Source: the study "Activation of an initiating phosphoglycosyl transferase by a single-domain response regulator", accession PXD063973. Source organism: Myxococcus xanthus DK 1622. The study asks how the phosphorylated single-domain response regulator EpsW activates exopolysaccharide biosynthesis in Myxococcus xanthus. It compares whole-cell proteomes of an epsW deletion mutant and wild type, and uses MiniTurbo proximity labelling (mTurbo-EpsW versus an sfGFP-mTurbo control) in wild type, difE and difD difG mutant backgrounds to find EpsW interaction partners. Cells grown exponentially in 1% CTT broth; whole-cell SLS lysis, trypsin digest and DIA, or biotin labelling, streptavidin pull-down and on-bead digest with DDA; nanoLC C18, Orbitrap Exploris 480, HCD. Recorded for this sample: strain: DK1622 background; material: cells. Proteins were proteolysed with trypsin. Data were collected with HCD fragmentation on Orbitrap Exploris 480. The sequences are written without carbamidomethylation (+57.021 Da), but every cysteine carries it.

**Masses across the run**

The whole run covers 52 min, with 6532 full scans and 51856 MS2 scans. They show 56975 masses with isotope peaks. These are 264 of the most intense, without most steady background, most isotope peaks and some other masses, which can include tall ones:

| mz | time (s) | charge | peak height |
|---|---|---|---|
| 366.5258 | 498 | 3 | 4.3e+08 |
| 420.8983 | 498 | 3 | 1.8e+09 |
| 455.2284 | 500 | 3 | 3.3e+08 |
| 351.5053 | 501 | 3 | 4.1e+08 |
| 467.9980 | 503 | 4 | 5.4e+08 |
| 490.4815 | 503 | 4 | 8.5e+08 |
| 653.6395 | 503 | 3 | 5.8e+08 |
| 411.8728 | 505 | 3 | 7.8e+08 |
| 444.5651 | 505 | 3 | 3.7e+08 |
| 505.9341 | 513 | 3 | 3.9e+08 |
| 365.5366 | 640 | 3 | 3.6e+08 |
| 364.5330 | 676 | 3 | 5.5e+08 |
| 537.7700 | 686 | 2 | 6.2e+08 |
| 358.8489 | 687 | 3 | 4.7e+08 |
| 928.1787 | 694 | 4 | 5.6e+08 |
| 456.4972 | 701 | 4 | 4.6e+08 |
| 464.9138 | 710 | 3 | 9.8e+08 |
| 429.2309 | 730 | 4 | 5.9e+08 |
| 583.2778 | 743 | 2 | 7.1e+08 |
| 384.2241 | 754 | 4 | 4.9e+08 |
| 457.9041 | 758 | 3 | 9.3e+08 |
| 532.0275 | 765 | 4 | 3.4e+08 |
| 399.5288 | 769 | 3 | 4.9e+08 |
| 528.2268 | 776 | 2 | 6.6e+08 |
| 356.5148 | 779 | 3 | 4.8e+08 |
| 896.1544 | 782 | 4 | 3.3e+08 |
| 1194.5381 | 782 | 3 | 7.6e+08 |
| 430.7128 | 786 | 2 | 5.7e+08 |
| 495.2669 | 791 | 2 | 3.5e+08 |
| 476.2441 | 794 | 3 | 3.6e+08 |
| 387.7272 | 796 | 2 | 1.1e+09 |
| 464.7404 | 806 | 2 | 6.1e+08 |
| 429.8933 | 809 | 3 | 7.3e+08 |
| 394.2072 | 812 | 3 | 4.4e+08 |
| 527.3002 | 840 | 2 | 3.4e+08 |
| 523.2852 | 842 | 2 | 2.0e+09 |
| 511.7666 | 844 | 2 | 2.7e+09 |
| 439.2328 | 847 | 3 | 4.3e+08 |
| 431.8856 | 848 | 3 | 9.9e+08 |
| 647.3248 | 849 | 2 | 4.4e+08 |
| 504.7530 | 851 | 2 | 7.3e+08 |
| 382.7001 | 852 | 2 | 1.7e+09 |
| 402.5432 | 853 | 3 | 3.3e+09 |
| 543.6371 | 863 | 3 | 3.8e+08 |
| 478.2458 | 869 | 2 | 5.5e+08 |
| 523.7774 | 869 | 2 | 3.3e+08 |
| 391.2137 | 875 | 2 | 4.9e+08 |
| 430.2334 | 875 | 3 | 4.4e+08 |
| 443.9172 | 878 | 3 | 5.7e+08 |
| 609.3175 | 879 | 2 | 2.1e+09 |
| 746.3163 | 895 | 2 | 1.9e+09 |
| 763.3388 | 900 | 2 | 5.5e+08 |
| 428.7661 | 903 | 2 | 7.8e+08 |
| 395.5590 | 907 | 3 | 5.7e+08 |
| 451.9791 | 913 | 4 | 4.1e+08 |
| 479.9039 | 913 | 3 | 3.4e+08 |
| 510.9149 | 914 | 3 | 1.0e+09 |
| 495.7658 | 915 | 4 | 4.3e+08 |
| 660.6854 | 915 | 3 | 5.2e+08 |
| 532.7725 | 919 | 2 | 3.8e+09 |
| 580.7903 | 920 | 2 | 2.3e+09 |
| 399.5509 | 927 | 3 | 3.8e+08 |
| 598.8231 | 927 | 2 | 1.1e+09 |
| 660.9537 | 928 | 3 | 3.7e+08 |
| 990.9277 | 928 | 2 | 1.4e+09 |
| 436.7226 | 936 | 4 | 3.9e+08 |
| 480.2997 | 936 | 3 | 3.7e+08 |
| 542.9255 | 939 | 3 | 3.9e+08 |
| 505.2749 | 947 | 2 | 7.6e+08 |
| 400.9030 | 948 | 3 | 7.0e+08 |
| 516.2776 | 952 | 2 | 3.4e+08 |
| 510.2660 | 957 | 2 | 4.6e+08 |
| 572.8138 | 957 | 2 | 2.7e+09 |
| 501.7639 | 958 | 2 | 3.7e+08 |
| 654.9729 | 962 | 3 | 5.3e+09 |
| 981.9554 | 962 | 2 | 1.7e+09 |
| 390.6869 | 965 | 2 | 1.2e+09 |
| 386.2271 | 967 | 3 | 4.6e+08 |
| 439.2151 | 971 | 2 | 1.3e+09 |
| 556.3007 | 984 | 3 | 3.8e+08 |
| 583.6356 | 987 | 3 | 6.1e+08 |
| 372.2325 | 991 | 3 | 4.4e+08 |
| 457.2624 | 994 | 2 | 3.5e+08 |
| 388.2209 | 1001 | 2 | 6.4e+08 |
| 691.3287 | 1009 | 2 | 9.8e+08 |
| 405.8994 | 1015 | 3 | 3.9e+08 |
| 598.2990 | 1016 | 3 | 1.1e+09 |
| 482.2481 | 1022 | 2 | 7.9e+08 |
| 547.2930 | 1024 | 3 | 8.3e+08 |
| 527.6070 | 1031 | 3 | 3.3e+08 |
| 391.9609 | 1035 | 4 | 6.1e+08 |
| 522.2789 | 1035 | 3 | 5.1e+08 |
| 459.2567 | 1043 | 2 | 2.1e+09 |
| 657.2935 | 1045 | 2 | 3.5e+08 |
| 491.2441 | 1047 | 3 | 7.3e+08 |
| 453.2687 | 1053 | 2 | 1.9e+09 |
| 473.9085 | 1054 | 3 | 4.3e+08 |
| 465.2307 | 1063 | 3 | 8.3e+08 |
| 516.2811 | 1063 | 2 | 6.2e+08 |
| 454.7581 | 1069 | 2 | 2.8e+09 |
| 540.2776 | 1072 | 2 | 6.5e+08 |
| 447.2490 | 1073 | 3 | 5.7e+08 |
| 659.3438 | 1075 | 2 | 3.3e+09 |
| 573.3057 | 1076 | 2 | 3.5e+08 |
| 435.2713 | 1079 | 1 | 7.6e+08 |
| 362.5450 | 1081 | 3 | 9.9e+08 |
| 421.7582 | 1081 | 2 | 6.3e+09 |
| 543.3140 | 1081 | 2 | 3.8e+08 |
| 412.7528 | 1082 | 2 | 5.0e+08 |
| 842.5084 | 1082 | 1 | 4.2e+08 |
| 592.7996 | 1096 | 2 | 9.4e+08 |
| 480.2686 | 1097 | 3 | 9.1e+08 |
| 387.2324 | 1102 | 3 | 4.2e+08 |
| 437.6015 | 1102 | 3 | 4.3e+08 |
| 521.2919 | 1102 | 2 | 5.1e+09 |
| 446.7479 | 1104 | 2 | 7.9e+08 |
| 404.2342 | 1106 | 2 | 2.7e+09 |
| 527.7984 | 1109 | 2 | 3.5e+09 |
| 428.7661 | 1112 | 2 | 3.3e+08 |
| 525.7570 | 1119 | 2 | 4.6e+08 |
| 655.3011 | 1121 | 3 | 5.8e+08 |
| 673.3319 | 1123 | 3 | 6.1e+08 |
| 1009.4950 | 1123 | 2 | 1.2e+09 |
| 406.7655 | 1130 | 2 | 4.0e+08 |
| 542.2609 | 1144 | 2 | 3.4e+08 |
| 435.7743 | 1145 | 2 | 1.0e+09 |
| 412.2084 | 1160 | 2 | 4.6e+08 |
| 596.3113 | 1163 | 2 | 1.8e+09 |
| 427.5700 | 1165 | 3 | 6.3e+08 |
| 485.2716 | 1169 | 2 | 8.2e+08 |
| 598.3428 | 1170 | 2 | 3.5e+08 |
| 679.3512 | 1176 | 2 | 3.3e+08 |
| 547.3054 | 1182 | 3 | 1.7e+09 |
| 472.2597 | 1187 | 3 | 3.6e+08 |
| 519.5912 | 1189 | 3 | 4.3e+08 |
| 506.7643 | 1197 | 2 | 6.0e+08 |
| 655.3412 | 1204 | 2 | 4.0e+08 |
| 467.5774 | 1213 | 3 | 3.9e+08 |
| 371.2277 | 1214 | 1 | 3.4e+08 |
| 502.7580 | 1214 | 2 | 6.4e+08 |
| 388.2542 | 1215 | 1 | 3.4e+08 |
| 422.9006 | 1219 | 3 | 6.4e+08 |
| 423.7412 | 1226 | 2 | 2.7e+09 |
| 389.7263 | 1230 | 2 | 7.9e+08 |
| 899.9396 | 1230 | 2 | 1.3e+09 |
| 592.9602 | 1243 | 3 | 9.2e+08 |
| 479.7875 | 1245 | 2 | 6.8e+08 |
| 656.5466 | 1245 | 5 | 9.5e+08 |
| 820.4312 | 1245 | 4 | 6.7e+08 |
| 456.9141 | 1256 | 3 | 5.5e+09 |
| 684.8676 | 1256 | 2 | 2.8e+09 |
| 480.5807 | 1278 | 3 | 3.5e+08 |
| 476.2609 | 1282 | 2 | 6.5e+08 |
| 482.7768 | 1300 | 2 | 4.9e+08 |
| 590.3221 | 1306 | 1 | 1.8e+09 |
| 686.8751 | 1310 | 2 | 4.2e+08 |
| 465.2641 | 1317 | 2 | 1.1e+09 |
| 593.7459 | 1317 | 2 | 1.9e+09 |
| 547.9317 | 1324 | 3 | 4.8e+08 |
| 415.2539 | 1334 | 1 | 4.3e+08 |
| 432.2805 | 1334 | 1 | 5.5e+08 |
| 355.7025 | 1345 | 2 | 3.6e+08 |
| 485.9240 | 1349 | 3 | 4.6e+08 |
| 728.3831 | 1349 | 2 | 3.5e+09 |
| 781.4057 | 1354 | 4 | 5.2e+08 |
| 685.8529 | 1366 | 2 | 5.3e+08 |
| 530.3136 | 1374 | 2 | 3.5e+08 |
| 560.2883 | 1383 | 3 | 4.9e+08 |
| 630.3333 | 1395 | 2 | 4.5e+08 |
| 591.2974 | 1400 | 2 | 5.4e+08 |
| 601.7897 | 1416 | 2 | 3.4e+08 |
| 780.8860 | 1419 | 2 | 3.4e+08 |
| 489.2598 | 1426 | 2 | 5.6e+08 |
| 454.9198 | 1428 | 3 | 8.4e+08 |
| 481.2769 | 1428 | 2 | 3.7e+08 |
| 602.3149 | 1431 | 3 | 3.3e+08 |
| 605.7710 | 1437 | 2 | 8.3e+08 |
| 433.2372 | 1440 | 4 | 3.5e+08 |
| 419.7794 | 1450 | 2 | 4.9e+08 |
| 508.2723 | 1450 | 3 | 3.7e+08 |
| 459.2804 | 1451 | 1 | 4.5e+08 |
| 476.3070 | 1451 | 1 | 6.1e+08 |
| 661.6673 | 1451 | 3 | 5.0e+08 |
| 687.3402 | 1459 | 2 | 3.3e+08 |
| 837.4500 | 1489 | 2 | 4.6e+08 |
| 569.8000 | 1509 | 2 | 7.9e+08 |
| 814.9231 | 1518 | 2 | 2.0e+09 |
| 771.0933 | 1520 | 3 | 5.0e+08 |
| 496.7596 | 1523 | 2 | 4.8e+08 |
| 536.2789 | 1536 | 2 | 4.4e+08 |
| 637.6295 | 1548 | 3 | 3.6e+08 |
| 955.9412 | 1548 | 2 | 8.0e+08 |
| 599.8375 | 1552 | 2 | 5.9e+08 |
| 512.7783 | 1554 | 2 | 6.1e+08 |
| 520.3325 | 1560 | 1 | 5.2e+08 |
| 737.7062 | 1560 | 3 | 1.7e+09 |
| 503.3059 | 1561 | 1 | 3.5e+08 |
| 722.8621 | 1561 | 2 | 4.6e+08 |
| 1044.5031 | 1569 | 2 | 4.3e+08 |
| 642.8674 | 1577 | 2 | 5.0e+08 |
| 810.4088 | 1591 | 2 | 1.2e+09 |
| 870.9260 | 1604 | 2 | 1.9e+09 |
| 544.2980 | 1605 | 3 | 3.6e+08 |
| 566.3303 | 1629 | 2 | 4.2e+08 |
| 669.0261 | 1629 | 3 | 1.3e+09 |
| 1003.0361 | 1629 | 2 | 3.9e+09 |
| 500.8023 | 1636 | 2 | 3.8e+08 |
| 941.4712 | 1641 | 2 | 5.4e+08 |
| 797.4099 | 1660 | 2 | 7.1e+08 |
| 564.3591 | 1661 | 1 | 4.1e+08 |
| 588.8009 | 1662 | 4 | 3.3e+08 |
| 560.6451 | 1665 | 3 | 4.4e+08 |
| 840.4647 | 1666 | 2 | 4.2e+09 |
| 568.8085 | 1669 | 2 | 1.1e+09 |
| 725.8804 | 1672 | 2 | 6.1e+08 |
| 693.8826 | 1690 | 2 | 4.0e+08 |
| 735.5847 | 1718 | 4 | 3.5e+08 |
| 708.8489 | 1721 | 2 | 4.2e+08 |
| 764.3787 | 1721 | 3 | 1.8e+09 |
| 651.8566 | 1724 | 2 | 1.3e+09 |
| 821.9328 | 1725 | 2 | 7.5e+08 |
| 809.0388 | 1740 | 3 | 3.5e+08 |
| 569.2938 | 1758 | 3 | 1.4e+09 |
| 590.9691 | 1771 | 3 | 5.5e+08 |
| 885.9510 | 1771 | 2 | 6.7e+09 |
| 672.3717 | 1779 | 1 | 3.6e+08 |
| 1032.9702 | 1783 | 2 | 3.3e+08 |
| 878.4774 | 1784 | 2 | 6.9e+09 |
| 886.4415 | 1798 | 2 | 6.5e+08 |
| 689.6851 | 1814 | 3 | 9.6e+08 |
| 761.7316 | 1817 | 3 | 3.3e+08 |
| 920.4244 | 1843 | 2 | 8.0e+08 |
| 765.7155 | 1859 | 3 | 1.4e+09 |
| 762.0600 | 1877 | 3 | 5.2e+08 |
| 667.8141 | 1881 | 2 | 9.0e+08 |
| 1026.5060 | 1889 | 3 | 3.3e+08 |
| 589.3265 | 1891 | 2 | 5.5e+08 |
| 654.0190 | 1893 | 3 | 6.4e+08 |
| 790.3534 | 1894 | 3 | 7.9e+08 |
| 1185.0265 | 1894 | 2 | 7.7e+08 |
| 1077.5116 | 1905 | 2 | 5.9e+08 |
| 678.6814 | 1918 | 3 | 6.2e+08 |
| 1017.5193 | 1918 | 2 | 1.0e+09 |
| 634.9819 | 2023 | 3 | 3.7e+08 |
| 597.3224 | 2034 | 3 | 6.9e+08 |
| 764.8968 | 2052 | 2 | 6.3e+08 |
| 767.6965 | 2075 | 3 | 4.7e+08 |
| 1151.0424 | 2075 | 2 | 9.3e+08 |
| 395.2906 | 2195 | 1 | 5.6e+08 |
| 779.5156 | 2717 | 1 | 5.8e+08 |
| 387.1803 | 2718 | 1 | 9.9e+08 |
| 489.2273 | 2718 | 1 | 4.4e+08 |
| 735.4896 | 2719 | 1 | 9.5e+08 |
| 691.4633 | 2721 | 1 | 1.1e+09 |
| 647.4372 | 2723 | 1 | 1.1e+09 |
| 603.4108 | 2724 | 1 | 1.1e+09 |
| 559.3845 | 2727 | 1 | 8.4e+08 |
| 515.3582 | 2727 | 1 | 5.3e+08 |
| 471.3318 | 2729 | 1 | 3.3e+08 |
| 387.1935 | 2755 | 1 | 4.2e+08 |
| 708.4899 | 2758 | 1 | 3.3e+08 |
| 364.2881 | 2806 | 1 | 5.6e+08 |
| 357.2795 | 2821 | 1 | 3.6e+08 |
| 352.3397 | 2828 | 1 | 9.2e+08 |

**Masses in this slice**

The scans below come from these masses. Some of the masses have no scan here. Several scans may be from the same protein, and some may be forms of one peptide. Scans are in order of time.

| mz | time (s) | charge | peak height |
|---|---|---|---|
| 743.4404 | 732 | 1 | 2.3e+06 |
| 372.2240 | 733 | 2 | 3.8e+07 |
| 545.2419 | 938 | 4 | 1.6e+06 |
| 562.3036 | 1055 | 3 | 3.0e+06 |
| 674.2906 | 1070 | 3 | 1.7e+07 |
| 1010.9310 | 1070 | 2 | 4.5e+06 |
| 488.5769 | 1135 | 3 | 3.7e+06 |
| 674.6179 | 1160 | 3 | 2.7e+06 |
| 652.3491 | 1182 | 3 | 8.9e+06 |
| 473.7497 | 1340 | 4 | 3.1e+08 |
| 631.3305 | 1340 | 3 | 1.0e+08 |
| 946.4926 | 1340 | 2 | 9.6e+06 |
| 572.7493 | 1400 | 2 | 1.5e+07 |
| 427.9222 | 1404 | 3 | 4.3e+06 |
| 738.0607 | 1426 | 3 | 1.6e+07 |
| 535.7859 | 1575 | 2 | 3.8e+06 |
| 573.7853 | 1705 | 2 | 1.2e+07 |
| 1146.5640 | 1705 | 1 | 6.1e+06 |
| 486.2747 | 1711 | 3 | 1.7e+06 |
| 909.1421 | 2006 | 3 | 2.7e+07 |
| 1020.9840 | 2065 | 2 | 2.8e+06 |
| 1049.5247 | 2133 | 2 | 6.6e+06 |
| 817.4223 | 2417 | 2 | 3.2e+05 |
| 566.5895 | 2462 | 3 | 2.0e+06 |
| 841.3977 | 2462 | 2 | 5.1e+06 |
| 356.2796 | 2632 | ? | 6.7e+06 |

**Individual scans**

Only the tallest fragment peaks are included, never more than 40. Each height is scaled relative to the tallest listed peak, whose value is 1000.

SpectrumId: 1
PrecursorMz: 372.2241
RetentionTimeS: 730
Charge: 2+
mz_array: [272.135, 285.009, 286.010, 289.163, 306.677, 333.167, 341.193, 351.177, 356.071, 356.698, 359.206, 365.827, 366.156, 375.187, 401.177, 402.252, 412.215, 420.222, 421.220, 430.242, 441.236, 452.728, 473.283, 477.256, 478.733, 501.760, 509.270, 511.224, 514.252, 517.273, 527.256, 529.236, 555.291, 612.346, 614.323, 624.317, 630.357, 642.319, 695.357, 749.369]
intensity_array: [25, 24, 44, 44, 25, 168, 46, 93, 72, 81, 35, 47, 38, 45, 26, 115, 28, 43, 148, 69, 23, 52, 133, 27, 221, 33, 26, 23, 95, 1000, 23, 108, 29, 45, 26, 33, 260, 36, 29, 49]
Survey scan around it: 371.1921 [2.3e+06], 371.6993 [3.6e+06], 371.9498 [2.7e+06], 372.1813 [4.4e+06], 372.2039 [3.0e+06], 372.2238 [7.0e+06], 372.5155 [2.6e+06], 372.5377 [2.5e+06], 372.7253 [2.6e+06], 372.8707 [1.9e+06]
Peak labels: 306.677 is y6-H2O++; 341.193 is y3-H2O+; 359.206 is y3+; 430.242 is y4+; 517.273 is y5+; 612.346 is y6-H2O+; 630.357 is y6+
Putative peptide: ILSASRP
Match probability: 0.98
Source protein: TIGR00266 family protein (MXAN_0412, Q1DF90)

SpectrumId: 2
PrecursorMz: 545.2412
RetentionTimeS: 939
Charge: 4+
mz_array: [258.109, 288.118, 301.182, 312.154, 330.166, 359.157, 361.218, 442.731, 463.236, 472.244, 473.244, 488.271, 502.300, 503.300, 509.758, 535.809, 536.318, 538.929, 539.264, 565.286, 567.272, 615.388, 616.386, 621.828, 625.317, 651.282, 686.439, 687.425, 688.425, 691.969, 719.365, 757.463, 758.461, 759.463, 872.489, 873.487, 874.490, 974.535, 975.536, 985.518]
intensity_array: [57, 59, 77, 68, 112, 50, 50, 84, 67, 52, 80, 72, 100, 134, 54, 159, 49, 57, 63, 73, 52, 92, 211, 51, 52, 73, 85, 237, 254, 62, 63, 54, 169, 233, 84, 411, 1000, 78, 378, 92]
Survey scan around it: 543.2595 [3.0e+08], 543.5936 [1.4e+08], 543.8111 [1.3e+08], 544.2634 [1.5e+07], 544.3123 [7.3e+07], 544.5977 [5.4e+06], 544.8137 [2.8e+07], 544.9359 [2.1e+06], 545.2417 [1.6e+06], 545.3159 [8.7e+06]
Peak labels: 509.758 is y8++; 567.272 is y9++
Putative peptide: NLNCHQYDN(+0.98)CLDEAVRR
Match probability: 0.50
Source protein: Uncharacterized protein (MXAN_4033, Q1D561), if the peptide is right

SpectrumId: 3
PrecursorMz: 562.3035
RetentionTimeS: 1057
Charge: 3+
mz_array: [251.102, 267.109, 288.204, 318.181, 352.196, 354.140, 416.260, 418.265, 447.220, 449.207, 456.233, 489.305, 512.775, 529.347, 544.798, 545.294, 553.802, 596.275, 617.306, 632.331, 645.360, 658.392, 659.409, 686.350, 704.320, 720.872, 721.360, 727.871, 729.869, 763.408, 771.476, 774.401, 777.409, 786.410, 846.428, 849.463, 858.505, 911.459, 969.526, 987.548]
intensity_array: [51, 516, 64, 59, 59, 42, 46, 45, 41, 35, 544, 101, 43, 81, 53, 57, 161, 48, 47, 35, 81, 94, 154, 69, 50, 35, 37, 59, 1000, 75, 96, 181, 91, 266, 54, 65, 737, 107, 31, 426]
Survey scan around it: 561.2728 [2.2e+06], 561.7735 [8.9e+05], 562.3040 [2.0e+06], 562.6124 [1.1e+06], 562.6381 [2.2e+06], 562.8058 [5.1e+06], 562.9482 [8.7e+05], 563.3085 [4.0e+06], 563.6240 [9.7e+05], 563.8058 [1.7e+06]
Peak labels: 686.350 is y14++; 720.872 is y15-H2O++; 721.360 is y15-NH3++; 727.871 is b15++; 729.869 is y15++; 777.409 is b16++; 786.410 is y16++; 846.428 is y8+
Putative peptide: ILSASRPGGARDEGSVL
Match probability: 0.90
Source protein: TIGR00266 family protein (MXAN_0412, Q1DF90)

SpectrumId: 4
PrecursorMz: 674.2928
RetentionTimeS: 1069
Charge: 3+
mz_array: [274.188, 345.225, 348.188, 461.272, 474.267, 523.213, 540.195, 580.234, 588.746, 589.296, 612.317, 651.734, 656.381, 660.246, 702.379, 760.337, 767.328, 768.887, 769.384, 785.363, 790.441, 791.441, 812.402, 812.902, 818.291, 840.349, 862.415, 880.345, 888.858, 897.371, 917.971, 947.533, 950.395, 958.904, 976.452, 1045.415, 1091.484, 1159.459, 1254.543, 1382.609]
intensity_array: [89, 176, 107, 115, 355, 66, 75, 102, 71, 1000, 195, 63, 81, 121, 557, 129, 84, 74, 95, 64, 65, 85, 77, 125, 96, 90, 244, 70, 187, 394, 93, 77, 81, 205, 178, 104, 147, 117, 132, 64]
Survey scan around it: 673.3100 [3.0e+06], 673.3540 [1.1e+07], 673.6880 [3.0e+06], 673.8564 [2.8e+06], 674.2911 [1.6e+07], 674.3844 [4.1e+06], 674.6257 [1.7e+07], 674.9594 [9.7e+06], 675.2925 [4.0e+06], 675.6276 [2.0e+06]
Peak labels: 274.188 is y2+; 345.225 is y3+; 474.267 is y4+; 523.213 is b8++; 540.195 is NCHQ internal; 580.234 is b9++; 589.296 is y5+; 651.734 is b10-NH3++; 660.246 is b10++; 702.379 is y6+; 760.337 is y12++; 767.328 is b6+; 840.349 is y13++; 862.415 is y7+; 888.858 is y14-NH3++; 897.371 is y14++; 976.452 is y8+; 1045.415 is b8+; 1091.484 is y9+; 1159.459 is b9+; 1254.543 is y10+; 1382.609 is y11+
Putative peptide: NLNCHQYDNCLDEAVR
Match probability: 0.99
Source protein: Uncharacterized protein (MXAN_4033, Q1D561)

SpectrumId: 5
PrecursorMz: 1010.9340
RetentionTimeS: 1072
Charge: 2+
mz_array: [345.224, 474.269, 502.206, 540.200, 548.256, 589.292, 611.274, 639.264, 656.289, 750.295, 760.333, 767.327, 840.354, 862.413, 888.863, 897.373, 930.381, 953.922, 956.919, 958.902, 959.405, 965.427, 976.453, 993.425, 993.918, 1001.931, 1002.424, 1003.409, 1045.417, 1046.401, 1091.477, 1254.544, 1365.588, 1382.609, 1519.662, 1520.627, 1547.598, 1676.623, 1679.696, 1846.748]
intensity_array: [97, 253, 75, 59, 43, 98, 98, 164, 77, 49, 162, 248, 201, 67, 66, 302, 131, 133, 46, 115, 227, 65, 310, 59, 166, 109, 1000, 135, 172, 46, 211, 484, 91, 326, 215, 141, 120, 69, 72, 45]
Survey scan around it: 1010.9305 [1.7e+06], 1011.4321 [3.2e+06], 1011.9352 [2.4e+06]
The same neutral mass as scan 4, in a different charge state and at about the same time. The peaks in common include that scan's y7+, y8+, y9+, y10+, y11+, y12++, y13++ and y14++.
Peak labels: 345.224 is y3+; 474.269 is y4+; 502.206 is b4+; 540.200 is NCHQ internal; 589.292 is y5+; 611.274 is a5+; 639.264 is b5+; 750.295 is b6-NH3+; 760.333 is y12++; 767.327 is b6+; 840.354 is y13++; 862.413 is y7+; 888.863 is y14-NH3++; 897.373 is y14++; 930.381 is b7+; 953.922 is y15++; 976.453 is y8+; 1001.931 is precursor-H2O++; 1002.424 is precursor-NH3++; 1045.417 is b8+; 1091.477 is y9+; 1254.544 is y10+; 1365.588 is y11-NH3+; 1382.609 is y11+; 1519.662 is y12+; 1547.598 is b12+; 1676.623 is b13+; 1679.696 is y13+; 1846.748 is b15+
Putative peptide: NLNCHQYDNCLDEAVR
Match probability: 0.99
Source protein: Uncharacterized protein (MXAN_4033, Q1D561)

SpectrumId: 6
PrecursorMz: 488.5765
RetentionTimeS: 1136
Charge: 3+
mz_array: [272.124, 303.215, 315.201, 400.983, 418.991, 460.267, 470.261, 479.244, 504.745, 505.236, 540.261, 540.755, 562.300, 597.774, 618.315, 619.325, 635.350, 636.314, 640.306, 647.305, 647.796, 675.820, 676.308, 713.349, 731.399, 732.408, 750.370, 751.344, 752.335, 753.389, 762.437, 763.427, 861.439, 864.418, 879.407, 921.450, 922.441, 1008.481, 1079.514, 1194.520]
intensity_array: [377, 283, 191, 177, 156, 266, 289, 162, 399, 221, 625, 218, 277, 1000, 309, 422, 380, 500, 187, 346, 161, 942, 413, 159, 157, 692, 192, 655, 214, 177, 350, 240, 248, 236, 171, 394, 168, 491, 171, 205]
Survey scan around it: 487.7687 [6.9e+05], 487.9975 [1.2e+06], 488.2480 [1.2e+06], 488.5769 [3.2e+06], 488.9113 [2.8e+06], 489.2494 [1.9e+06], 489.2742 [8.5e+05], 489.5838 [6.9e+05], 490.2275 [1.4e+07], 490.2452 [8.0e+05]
Peak labels: 272.124 is GVD internal; 303.215 is y2+; 504.745 is y9++; 540.261 is y10++; 597.774 is y11++; 636.314 is y5+; 647.305 is y12++; 675.820 is y13++; 751.344 is y6+; 864.418 is y7+; 921.450 is y8+; 1008.481 is y9+; 1079.514 is y10+
Putative peptide: LGVDASGLDSMDRK
Match probability: 0.99
Source protein: Holliday junction branch migration complex subunit RuvB (ruvB, Q1D2J8)

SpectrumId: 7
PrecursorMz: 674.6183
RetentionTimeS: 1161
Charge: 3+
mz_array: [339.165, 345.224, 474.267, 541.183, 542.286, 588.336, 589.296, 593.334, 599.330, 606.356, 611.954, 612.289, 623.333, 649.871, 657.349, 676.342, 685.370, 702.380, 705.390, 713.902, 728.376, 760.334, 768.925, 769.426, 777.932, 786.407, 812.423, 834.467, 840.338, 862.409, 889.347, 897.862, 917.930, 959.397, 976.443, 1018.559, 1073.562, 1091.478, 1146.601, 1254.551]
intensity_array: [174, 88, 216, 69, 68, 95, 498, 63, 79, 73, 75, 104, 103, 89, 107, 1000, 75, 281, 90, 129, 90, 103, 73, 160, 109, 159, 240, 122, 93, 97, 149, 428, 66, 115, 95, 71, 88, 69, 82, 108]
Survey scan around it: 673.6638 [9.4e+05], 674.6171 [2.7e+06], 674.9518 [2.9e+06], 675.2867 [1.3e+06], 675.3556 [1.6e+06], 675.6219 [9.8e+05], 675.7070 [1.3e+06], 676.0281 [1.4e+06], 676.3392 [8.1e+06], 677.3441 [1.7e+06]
Against scan 4, the neutral mass is about 0.98 Da heavier. The peaks in common include that scan's y5+, y6+, y7+, y8+, y9+, y10+, y12++ and y13++. Shifted by that mass, divided by the ion's charge: scan 4's y14++ to 897.862.
Peak labels: 345.224 is y3+; 474.267 is y4+; 541.183 is N(+0.98)CHQ internal; 589.296 is y5+; 702.380 is y6+; 760.334 is y12++; 840.338 is y13++; 862.409 is y7+; 889.347 is y14-NH3++; 897.862 is y14++; 976.443 is y8+; 1091.478 is y9+; 1254.551 is y10+
Putative peptide: NLN(+0.98)CHQYDNCLDEAVR
Match probability: 0.95
Source protein: Uncharacterized protein (MXAN_4033, Q1D561)

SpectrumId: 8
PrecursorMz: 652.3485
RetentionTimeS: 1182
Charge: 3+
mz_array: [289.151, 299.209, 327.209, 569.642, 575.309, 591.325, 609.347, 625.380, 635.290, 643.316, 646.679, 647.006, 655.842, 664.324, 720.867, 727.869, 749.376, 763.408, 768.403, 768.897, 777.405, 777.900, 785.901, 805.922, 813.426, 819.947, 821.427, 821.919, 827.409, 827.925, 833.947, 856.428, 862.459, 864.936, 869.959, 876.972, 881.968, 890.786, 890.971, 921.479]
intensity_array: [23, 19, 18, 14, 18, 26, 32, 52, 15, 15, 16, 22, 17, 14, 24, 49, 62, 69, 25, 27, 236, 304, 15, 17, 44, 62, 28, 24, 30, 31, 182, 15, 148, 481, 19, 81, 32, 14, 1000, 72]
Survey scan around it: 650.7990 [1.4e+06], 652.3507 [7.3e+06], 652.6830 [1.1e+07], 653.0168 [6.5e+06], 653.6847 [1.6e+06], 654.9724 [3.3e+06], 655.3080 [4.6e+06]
Compared with scan 3, this peptide measures about 270.13 Da heavier. Shared peaks include scan 3's b15++ and b16++. Shifted by that mass, divided by the ion's charge: that scan's y14++ to 821.427 (y18++ here), y15++ to 864.936 (y19++ here), y16++ to 921.479 (y20++ here).
Peak labels: 289.151 is y4+; 591.325 is b12++; 646.679 is precursor-NH3+++; 655.842 is b13++; 727.869 is b15++; 768.403 is b16-H2O++; 768.897 is b16-NH3++; 777.405 is b16++; 777.900 is b16++ 13C; 785.901 is y17++; 821.427 is y18++; 833.947 is b17++; 856.428 is y19-NH3++; 862.459 is b18++; 864.936 is y19++; 881.968 is b19-H2O++; 890.971 is b19++; 921.479 is y20++
Putative peptide: ILSASRPGGARDEGSVLGGVG
Match probability: 0.99
Source protein: TIGR00266 family protein (MXAN_0412, Q1DF90)

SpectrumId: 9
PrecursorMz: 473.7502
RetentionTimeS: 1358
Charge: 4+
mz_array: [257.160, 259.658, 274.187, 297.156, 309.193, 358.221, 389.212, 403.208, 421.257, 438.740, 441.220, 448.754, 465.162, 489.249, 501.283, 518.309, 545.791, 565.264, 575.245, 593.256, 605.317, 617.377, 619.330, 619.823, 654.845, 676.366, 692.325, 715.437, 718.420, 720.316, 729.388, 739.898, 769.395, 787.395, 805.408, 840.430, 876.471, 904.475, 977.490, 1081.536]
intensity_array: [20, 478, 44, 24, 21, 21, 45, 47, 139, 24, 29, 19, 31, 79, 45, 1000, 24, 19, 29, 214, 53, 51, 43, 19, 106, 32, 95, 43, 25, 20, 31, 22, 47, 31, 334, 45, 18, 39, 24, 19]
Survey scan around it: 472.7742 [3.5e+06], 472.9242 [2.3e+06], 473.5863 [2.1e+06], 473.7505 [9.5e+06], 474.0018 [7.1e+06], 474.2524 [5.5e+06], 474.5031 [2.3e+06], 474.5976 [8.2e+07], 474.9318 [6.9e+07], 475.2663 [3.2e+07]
Peak labels: 441.220 is y3+; 489.249 is y9++; 545.791 is y10++; 654.845 is y12++; 739.898 is y14++; 769.395 is y7+; 840.430 is y8+; 977.490 is y9+
Putative peptide: LQGDGLAFIHAGGTLHER
Match probability: 0.90
Source protein: TIGR00266 family protein (MXAN_0412, Q1DF90)
Probably co-isolated: LVKDYGEVPFVR (3+), giving 274.187 is y2+; 421.257 is y3+; 518.309 is y4+; 617.377 is y5+; 676.366 is b6+; 805.408 is b7+; 904.475 is b8+; 1081.536 is y9+

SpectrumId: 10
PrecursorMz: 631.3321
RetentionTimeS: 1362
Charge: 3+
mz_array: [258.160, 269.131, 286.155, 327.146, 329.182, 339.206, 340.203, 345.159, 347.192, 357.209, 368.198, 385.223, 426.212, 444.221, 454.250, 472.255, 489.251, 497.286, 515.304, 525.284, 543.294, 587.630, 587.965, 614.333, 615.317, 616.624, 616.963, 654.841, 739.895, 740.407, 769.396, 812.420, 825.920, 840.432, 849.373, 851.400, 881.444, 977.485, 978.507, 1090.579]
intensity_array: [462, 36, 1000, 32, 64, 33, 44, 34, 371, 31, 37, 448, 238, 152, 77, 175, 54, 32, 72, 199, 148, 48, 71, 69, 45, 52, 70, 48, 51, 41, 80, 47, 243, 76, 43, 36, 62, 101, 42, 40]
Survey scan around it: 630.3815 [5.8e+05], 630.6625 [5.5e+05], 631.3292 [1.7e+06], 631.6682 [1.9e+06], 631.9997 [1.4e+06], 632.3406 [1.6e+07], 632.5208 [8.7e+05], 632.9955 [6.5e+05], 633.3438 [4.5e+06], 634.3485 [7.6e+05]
The same neutral mass as scan 9, in a different charge state and at about the same time. Recurring here: that scan's y7+, y8+, y9+, y9++, y12++ and y14++.
Peak labels: 286.155 is y2-H2O+; 329.182 is GGTL internal; 489.251 is y9++; 654.841 is y12++; 739.895 is y14++; 769.396 is y7+; 825.920 is y16++; 840.432 is y8+; 881.444 is y17-NH3++; 977.485 is y9+; 1090.579 is y10+
Putative peptide: LQGDGLAFIHAGGTLHER
Match probability: 0.90
Source protein: TIGR00266 family protein (MXAN_0412, Q1DF90)

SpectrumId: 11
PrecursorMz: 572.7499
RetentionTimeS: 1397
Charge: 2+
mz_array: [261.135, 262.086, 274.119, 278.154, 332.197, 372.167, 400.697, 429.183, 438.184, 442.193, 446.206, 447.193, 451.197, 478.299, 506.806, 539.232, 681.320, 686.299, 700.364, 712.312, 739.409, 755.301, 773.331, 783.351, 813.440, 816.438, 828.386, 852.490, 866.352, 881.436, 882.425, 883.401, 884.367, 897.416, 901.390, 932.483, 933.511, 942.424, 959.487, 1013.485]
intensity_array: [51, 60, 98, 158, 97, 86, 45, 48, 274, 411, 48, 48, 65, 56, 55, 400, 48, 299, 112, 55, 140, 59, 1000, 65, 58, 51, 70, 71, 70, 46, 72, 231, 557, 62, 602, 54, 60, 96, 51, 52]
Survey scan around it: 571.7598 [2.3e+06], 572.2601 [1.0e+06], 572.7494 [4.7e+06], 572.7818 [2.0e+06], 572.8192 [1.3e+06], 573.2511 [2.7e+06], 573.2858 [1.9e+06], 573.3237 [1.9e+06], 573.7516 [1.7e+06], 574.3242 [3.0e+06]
Peak labels: 262.086 is TC internal; 278.154 is y2+; 372.167 is b3+; 438.184 is y3+; 442.193 is y7-H2O++; 451.197 is y7++; 539.232 is y4+; 686.299 is y5+; 773.331 is y6+; 884.367 is y7-NH3+; 901.390 is y7+
Putative peptide: GWQSFTCMK
Match probability: 0.99
Source protein: Uncharacterized protein (MXAN_4033, Q1D561)

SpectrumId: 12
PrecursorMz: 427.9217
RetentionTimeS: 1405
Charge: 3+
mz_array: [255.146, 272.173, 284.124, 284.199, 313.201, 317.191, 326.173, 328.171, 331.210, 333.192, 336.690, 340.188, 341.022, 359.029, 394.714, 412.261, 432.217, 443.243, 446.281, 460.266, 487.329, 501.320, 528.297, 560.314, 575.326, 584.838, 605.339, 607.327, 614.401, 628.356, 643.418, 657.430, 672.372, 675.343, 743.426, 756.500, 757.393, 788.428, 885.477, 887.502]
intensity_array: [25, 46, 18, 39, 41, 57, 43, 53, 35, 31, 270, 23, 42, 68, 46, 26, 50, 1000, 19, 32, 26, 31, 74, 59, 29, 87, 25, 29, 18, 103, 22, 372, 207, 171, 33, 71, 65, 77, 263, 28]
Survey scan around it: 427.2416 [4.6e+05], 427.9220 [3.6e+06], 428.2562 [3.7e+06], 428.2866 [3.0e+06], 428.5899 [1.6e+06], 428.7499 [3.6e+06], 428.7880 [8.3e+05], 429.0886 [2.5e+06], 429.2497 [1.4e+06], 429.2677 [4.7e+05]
Peak labels: 284.199 is b3+; 317.191 is y3+; 326.173 is PLD internal; 394.714 is y7++; 432.217 is y4+; 443.243 is y8++; 528.297 is y10++; 560.314 is y5+; 584.838 is y11++; 675.343 is y6+; 788.428 is y7+; 885.477 is y8+
Putative peptide: ILGIPLDKDAAR
Match probability: 0.99
Source protein: Holliday junction branch migration complex subunit RuvB (ruvB, Q1D2J8)

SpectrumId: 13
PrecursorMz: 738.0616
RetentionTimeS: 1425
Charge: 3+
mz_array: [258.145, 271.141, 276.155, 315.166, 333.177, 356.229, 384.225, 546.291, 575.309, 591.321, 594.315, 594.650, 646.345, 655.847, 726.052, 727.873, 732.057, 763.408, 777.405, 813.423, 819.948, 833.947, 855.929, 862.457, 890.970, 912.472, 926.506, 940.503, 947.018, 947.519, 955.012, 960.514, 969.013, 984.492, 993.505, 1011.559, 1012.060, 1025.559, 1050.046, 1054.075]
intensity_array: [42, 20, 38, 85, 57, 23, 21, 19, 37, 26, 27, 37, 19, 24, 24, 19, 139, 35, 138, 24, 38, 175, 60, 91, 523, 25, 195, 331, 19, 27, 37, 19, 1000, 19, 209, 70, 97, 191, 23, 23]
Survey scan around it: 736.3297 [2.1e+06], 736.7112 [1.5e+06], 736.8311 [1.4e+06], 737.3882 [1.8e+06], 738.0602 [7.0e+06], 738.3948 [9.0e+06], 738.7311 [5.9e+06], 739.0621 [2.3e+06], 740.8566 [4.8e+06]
Compared with scan 8, the neutral mass is about 257.14 Da heavier. The peaks in common include scan 8's b12++, b13++, b15++, b16++, b17++, b18++ and b19++. Moved by the same mass, divided by the ion's charge: that scan's y4+ to 546.291 (y7+ here), y19++ to 993.505 (y22++ here), y20++ to 1050.046 (y23++ here).
Peak labels: 258.145 is y3-H2O+; 271.141 is GGVG internal; 276.155 is y3+; 315.166 is y4-H2O+; 333.177 is y4+; 546.291 is y7+; 591.321 is b12++; 655.847 is b13++; 727.873 is b15++; 732.057 is precursor-H2O+++; 777.405 is b16++; 833.947 is b17++; 862.457 is b18++; 890.970 is b19++; 940.503 is b20++; 969.013 is b21++; 984.492 is y22-H2O++; 993.505 is y22++; 1025.559 is b22++; 1050.046 is y23++; 1054.075 is b23++
Putative peptide: ILSASRPGGARDEGSVLGGVGLGS
Match probability: 0.99
Source protein: TIGR00266 family protein (MXAN_0412, Q1DF90)

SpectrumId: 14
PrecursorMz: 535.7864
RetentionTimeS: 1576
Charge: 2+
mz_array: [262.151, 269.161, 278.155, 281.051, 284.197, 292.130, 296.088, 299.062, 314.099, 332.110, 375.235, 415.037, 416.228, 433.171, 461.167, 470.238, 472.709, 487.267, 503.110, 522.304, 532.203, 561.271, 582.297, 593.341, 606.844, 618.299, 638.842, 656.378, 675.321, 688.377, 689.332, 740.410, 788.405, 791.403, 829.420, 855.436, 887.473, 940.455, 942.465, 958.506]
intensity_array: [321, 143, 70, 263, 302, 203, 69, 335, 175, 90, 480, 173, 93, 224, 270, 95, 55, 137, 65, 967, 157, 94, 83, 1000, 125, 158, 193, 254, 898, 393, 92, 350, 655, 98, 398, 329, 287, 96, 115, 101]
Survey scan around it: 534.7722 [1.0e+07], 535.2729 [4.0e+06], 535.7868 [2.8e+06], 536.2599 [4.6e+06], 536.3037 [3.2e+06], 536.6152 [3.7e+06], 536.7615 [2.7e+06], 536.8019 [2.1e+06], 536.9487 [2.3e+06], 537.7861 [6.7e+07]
Peak labels: 269.161 is y2+; 416.228 is y3+; 470.238 is y9-H2O++; 487.267 is y4+; 829.420 is y8+; 940.455 is y9-NH3+
Putative peptide: LQGDGLAFIH
Match probability: 0.85
Source protein: TIGR00266 family protein (MXAN_0412, Q1DF90)

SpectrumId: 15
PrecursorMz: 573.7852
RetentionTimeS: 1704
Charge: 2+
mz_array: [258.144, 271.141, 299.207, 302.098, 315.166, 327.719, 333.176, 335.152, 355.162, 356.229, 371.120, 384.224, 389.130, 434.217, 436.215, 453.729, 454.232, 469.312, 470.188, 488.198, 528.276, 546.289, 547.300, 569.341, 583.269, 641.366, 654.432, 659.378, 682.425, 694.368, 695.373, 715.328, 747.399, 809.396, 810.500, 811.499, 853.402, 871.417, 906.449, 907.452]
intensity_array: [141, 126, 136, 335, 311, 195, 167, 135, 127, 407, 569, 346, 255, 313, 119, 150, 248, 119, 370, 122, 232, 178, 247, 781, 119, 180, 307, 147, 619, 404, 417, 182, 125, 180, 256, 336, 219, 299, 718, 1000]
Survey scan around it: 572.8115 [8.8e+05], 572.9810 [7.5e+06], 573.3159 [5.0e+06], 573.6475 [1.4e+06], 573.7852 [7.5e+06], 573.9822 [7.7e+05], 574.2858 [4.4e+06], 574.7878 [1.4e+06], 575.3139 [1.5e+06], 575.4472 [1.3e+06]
Peak labels: 258.144 is y3-H2O+; 271.141 is GGVG internal; 302.098 is b3+; 315.166 is y4-H2O+; 333.176 is y4+; 371.120 is b4-H2O+; 389.130 is b4+; 470.188 is b5-H2O+; 488.198 is b5+; 528.276 is y7-H2O+; 546.289 is y7+; 583.269 is b6-H2O+; 641.366 is y8-H2O+; 659.378 is y8+; 715.328 is b8+; 853.402 is b10-H2O+; 871.417 is b10+
Putative peptide: DEGSVLGGVGLGS
Match probability: 0.99
Source protein: TIGR00266 family protein (MXAN_0412, Q1DF90)

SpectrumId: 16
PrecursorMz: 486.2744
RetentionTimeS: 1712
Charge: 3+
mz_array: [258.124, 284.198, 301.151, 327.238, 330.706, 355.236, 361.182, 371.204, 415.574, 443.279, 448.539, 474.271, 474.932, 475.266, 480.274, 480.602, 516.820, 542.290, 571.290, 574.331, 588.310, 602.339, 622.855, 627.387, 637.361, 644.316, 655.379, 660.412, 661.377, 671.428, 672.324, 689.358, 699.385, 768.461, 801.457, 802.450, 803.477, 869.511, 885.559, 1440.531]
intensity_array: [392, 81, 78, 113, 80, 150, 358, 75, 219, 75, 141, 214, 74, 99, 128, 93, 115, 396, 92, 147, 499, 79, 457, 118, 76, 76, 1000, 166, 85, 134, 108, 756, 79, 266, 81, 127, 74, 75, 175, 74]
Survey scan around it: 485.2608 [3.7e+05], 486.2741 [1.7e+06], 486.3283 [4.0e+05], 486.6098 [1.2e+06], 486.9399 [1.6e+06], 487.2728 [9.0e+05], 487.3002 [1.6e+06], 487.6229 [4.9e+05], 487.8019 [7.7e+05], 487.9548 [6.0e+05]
Peak labels: 284.198 is GLL internal; 301.151 is b3+; 355.236 is LAGL internal; 361.182 is y3+; 474.271 is y4+; 480.274 is precursor-H2O+++; 480.602 is precursor-NH3+++; 542.290 is b6+; 571.290 is y5-NH3+; 588.310 is y5+; 627.387 is a7+; 637.361 is b7-H2O+; 655.379 is b7+; 672.324 is y6-NH3+; 689.358 is y6+; 768.461 is b8+; 802.450 is y7+; 869.511 is b9+
Putative peptide: KGDLAGLLTNLDAR
Match probability: 0.99
Source protein: Holliday junction branch migration complex subunit RuvB (ruvB, Q1D2J8)

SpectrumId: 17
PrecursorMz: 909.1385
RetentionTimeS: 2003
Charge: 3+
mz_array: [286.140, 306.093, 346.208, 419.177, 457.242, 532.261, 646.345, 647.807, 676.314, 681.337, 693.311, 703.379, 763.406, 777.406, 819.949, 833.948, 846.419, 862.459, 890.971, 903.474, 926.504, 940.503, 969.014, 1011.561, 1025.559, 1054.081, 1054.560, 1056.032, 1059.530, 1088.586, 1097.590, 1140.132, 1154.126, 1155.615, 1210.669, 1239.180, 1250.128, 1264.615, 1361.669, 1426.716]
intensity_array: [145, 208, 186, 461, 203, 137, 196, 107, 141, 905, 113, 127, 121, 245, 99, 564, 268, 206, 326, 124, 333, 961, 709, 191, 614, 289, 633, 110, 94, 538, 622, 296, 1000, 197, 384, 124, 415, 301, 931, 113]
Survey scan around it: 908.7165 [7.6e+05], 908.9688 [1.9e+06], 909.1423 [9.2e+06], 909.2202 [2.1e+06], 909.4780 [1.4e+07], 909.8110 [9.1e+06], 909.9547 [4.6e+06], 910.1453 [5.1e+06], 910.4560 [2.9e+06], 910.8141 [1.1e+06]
Relative to scan 13, this peptide measures about 513.23 Da heavier. Recurring here: scan 13's b16++, b17++, b18++, b19++, b20++, b21++ and b22++. Moved by the same mass, divided by the ion's charge: scan 13's y4+ to 846.419 (y9+ here), y7+ to 1059.530 (y12+ here), y22++ to 1250.128 (y27++ here).
Peak labels: 286.140 is LGD internal; 306.093 is y3+; 419.177 is y4+; 532.261 is y5+; 676.314 is y7+; 777.406 is b16++; 833.948 is b17++; 846.419 is y9+; 862.459 is b18++; 890.971 is b19++; 903.474 is precursor-NH3+++; 940.503 is b20++; 969.014 is b21++; 1025.559 is b22++; 1059.530 is y12+; 1088.586 is b24-H2O++; 1097.590 is b24++; 1154.126 is b25++; 1210.669 is b26++; 1239.180 is b27++; 1250.128 is y27++
Putative peptide: ILSASRPGGARDEGSVLGGVGLGSLLGDD
Match probability: 0.90
Source protein: TIGR00266 family protein (MXAN_0412, Q1DF90)
Probably co-isolated: ITNQPPFDLVNCFPR (2+), giving 457.242 is b4+; 693.311 is y5+; 1264.615 is y10+; 1361.669 is y11+

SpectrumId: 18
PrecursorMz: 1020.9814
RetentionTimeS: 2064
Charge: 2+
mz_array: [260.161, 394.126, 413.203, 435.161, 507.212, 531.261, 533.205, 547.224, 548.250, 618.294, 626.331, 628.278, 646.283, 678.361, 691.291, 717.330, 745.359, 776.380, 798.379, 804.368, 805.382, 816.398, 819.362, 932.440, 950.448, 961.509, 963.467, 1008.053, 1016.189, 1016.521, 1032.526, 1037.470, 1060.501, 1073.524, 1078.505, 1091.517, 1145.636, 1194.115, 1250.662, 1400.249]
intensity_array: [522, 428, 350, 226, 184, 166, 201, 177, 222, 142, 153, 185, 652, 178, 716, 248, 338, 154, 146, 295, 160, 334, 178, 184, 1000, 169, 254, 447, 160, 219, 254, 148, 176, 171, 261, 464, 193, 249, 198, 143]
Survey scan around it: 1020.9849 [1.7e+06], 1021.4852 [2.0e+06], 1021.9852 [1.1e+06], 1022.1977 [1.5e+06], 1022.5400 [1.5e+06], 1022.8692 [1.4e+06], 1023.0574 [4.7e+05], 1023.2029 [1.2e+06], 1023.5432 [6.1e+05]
Peak labels: 260.161 is y2+; 394.126 is DYD internal; 413.203 is PTVD internal; 507.212 is DYDI internal; 533.205 is b5+; 618.294 is a6+; 628.278 is b6-H2O+; 646.283 is b6+; 691.291 is PTVDYD internal; 745.359 is b7+; 798.379 is b8-H2O+; 816.398 is b8+; 932.440 is y8-H2O+; 950.448 is y8+; 963.467 is b9+; 1060.501 is y9-H2O+; 1073.524 is b10-H2O+; 1078.505 is y9+; 1091.517 is b10+
Putative peptide: VDTGCIVAFQPTVDYDIQ
Match probability: 0.90
Source protein: TIGR00266 family protein (MXAN_0412, Q1DF90)

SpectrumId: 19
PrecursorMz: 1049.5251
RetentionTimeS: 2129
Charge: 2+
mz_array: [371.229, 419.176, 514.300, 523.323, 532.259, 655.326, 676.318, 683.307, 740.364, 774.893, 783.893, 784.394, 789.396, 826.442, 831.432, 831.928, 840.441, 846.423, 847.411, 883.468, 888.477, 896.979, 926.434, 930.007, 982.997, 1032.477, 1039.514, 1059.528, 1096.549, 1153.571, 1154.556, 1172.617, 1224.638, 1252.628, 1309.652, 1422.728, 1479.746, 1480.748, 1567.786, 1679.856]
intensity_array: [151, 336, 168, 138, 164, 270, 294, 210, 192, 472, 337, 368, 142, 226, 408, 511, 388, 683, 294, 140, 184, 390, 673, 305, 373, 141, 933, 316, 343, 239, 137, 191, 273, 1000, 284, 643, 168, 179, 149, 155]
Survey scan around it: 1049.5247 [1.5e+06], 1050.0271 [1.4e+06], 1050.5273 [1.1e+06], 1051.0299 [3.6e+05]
Against scan 17, the neutral mass is about 627.36 Da lighter. Shared peaks include scan 17's y4+, y5+, y7+, y9+ and y12+. Moved by the same mass, divided by the ion's charge: that scan's b21++ to 655.326 (b15++ here), b24++ to 783.893 (b18++ here), b25++ to 840.441 (b19++ here), b26++ to 896.979 (b20++ here).
Peak labels: 371.229 is LGSL internal; 419.176 is y4+; 532.259 is y5+; 655.326 is b15++; 676.318 is y7+; 683.307 is b7+; 774.893 is b18-H2O++; 783.893 is b18++; 784.394 is b18++ 13C; 789.396 is y8+; 831.432 is b19-H2O++; 831.928 is b19-NH3++; 840.441 is b19++; 846.423 is y9+; 888.477 is b20-NH3++; 896.979 is b20++; 926.434 is b10+; 982.997 is b22++; 1039.514 is b11+; 1059.528 is y12+; 1096.549 is b12+; 1153.571 is b13+; 1172.617 is y13+; 1224.638 is a14+; 1252.628 is b14+; 1309.652 is b15+; 1422.728 is b16+; 1479.746 is b17+; 1480.748 is b17+ 13C; 1679.856 is b19+
Putative peptide: PGGARDEGSVLGGVGLGSLLGDD
Match probability: 0.98
Source protein: TIGR00266 family protein (MXAN_0412, Q1DF90)

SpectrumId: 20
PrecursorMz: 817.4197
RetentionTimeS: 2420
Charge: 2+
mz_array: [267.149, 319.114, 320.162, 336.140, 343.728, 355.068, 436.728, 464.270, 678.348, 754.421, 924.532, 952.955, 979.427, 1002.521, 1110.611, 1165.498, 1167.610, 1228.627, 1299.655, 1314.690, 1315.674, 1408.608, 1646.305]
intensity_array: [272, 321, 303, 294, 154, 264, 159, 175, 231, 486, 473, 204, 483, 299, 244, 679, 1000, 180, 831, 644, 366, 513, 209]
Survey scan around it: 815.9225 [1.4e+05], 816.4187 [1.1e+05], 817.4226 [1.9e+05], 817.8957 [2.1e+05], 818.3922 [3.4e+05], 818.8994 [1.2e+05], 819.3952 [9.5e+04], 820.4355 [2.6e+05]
Peak labels: 320.162 is b3+; 754.421 is y6+; 924.532 is y8+; 1110.611 is y10+; 1167.610 is y11+; 1314.690 is y12+
Putative peptide: TAFFGGEGLFFATLR
Match probability: 0.90
Source protein: TIGR00266 family protein (MXAN_0412, Q1DF90)

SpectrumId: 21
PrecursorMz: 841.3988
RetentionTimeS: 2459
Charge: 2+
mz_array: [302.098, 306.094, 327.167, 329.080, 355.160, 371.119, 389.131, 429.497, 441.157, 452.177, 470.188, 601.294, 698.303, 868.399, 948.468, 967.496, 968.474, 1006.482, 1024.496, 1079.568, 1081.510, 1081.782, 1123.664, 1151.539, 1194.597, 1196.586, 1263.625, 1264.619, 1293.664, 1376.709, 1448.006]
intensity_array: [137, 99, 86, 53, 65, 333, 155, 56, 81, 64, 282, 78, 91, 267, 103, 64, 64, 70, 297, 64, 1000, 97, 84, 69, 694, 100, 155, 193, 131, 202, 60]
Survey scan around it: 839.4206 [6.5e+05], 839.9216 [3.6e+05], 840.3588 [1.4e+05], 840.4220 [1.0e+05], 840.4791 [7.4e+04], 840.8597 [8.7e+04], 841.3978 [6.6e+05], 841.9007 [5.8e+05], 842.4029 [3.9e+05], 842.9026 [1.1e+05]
Peak labels: -
Putative peptide: not identified

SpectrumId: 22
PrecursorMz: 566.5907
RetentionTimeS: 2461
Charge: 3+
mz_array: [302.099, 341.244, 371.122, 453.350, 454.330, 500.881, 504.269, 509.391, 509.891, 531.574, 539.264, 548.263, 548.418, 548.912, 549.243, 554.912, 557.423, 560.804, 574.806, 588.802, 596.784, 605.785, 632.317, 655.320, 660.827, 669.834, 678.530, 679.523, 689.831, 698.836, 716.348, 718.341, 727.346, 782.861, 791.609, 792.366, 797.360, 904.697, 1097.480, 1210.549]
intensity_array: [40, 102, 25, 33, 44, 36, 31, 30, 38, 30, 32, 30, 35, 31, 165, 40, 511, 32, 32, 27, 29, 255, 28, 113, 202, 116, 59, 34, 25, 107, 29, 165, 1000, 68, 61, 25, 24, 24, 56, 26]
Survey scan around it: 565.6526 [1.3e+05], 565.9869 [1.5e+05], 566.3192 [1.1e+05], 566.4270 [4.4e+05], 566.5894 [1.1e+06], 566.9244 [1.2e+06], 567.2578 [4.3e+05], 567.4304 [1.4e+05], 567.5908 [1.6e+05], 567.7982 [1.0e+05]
Peak labels: 302.099 is b3+; 371.122 is b4-H2O+; 1097.480 is y12+; 1210.549 is y13+
Putative peptide: DEGSVLGGVGLGSLLGDD plus a calcium ion in place of two protons (+37.947 Da), site not determined
Match probability: 0.40
Source protein: TIGR00266 family protein (MXAN_0412, Q1DF90), if the peptide is right

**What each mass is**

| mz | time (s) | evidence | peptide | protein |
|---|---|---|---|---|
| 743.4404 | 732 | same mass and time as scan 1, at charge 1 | ILSASRP | TIGR00266 family protein (Q1DF90) |
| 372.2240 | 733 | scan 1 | ILSASRP | TIGR00266 family protein (Q1DF90) |
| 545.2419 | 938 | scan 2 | NLNCHQYDN(+0.98)CLDEAVRR (uncertain) | Uncharacterized protein (Q1D561), if the peptide is right |
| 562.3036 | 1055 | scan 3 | ILSASRPGGARDEGSVL | TIGR00266 family protein (Q1DF90) |
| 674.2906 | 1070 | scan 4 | NLNCHQYDNCLDEAVR | Uncharacterized protein (Q1D561) |
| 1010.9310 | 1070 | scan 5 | NLNCHQYDNCLDEAVR | Uncharacterized protein (Q1D561) |
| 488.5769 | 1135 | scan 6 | LGVDASGLDSMDRK | ruvB |
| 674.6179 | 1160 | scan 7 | NLN(+0.98)CHQYDNCLDEAVR | Uncharacterized protein (Q1D561) |
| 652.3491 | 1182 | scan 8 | ILSASRPGGARDEGSVLGGVG | TIGR00266 family protein (Q1DF90) |
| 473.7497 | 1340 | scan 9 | LQGDGLAFIHAGGTLHER | TIGR00266 family protein (Q1DF90) |
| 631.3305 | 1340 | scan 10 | LQGDGLAFIHAGGTLHER | TIGR00266 family protein (Q1DF90) |
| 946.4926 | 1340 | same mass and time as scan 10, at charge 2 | LQGDGLAFIHAGGTLHER | TIGR00266 family protein (Q1DF90) |
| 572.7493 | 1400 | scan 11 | GWQSFTCMK | Uncharacterized protein (Q1D561) |
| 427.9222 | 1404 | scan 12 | ILGIPLDKDAAR | ruvB |
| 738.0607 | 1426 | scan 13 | ILSASRPGGARDEGSVLGGVGLGS | TIGR00266 family protein (Q1DF90) |
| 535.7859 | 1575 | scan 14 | LQGDGLAFIH | TIGR00266 family protein (Q1DF90) |
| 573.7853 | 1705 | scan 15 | DEGSVLGGVGLGS | TIGR00266 family protein (Q1DF90) |
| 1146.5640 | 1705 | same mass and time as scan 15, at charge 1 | DEGSVLGGVGLGS | TIGR00266 family protein (Q1DF90) |
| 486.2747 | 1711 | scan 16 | KGDLAGLLTNLDAR | ruvB |
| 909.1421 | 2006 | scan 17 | ILSASRPGGARDEGSVLGGVGLGSLLGDD | TIGR00266 family protein (Q1DF90) |
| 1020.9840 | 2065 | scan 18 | VDTGCIVAFQPTVDYDIQ | TIGR00266 family protein (Q1DF90) |
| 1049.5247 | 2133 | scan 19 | PGGARDEGSVLGGVGLGSLLGDD | TIGR00266 family protein (Q1DF90) |
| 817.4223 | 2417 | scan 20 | TAFFGGEGLFFATLR | TIGR00266 family protein (Q1DF90) |
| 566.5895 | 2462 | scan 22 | DEGSVLGGVGLGSLLGDD with a calcium ion in place of two protons (+37.947 Da) (unlocalised) (only a guess) | TIGR00266 family protein (Q1DF90), if the peptide is right |
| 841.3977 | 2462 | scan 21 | unknown | - |
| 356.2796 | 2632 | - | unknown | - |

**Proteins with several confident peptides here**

- Scans 1, 3, 8, 9, 10, 13, 14, 15, 17, 18, 19 and 20: 11 peptides of TIGR00266 family protein (MXAN_0412, Q1DF90). These scans cover residues 153-170, 180-197, 204-218 and 237-265 of its 265 residues. Scan 22 may belong here too.
- Scans 4, 5, 7 and 11: 2 peptides of Uncharacterized protein (MXAN_4033, Q1D561). These scans cover residues 28-43 and 45-53 of its 77 residues. Scan 2 may belong here too.
- Scans 6, 12 and 16: 3 peptides of Holliday junction branch migration complex subunit RuvB (ruvB, Q1D2J8). These scans cover residues 96-109, 201-212 and 256-269 of its 343 residues.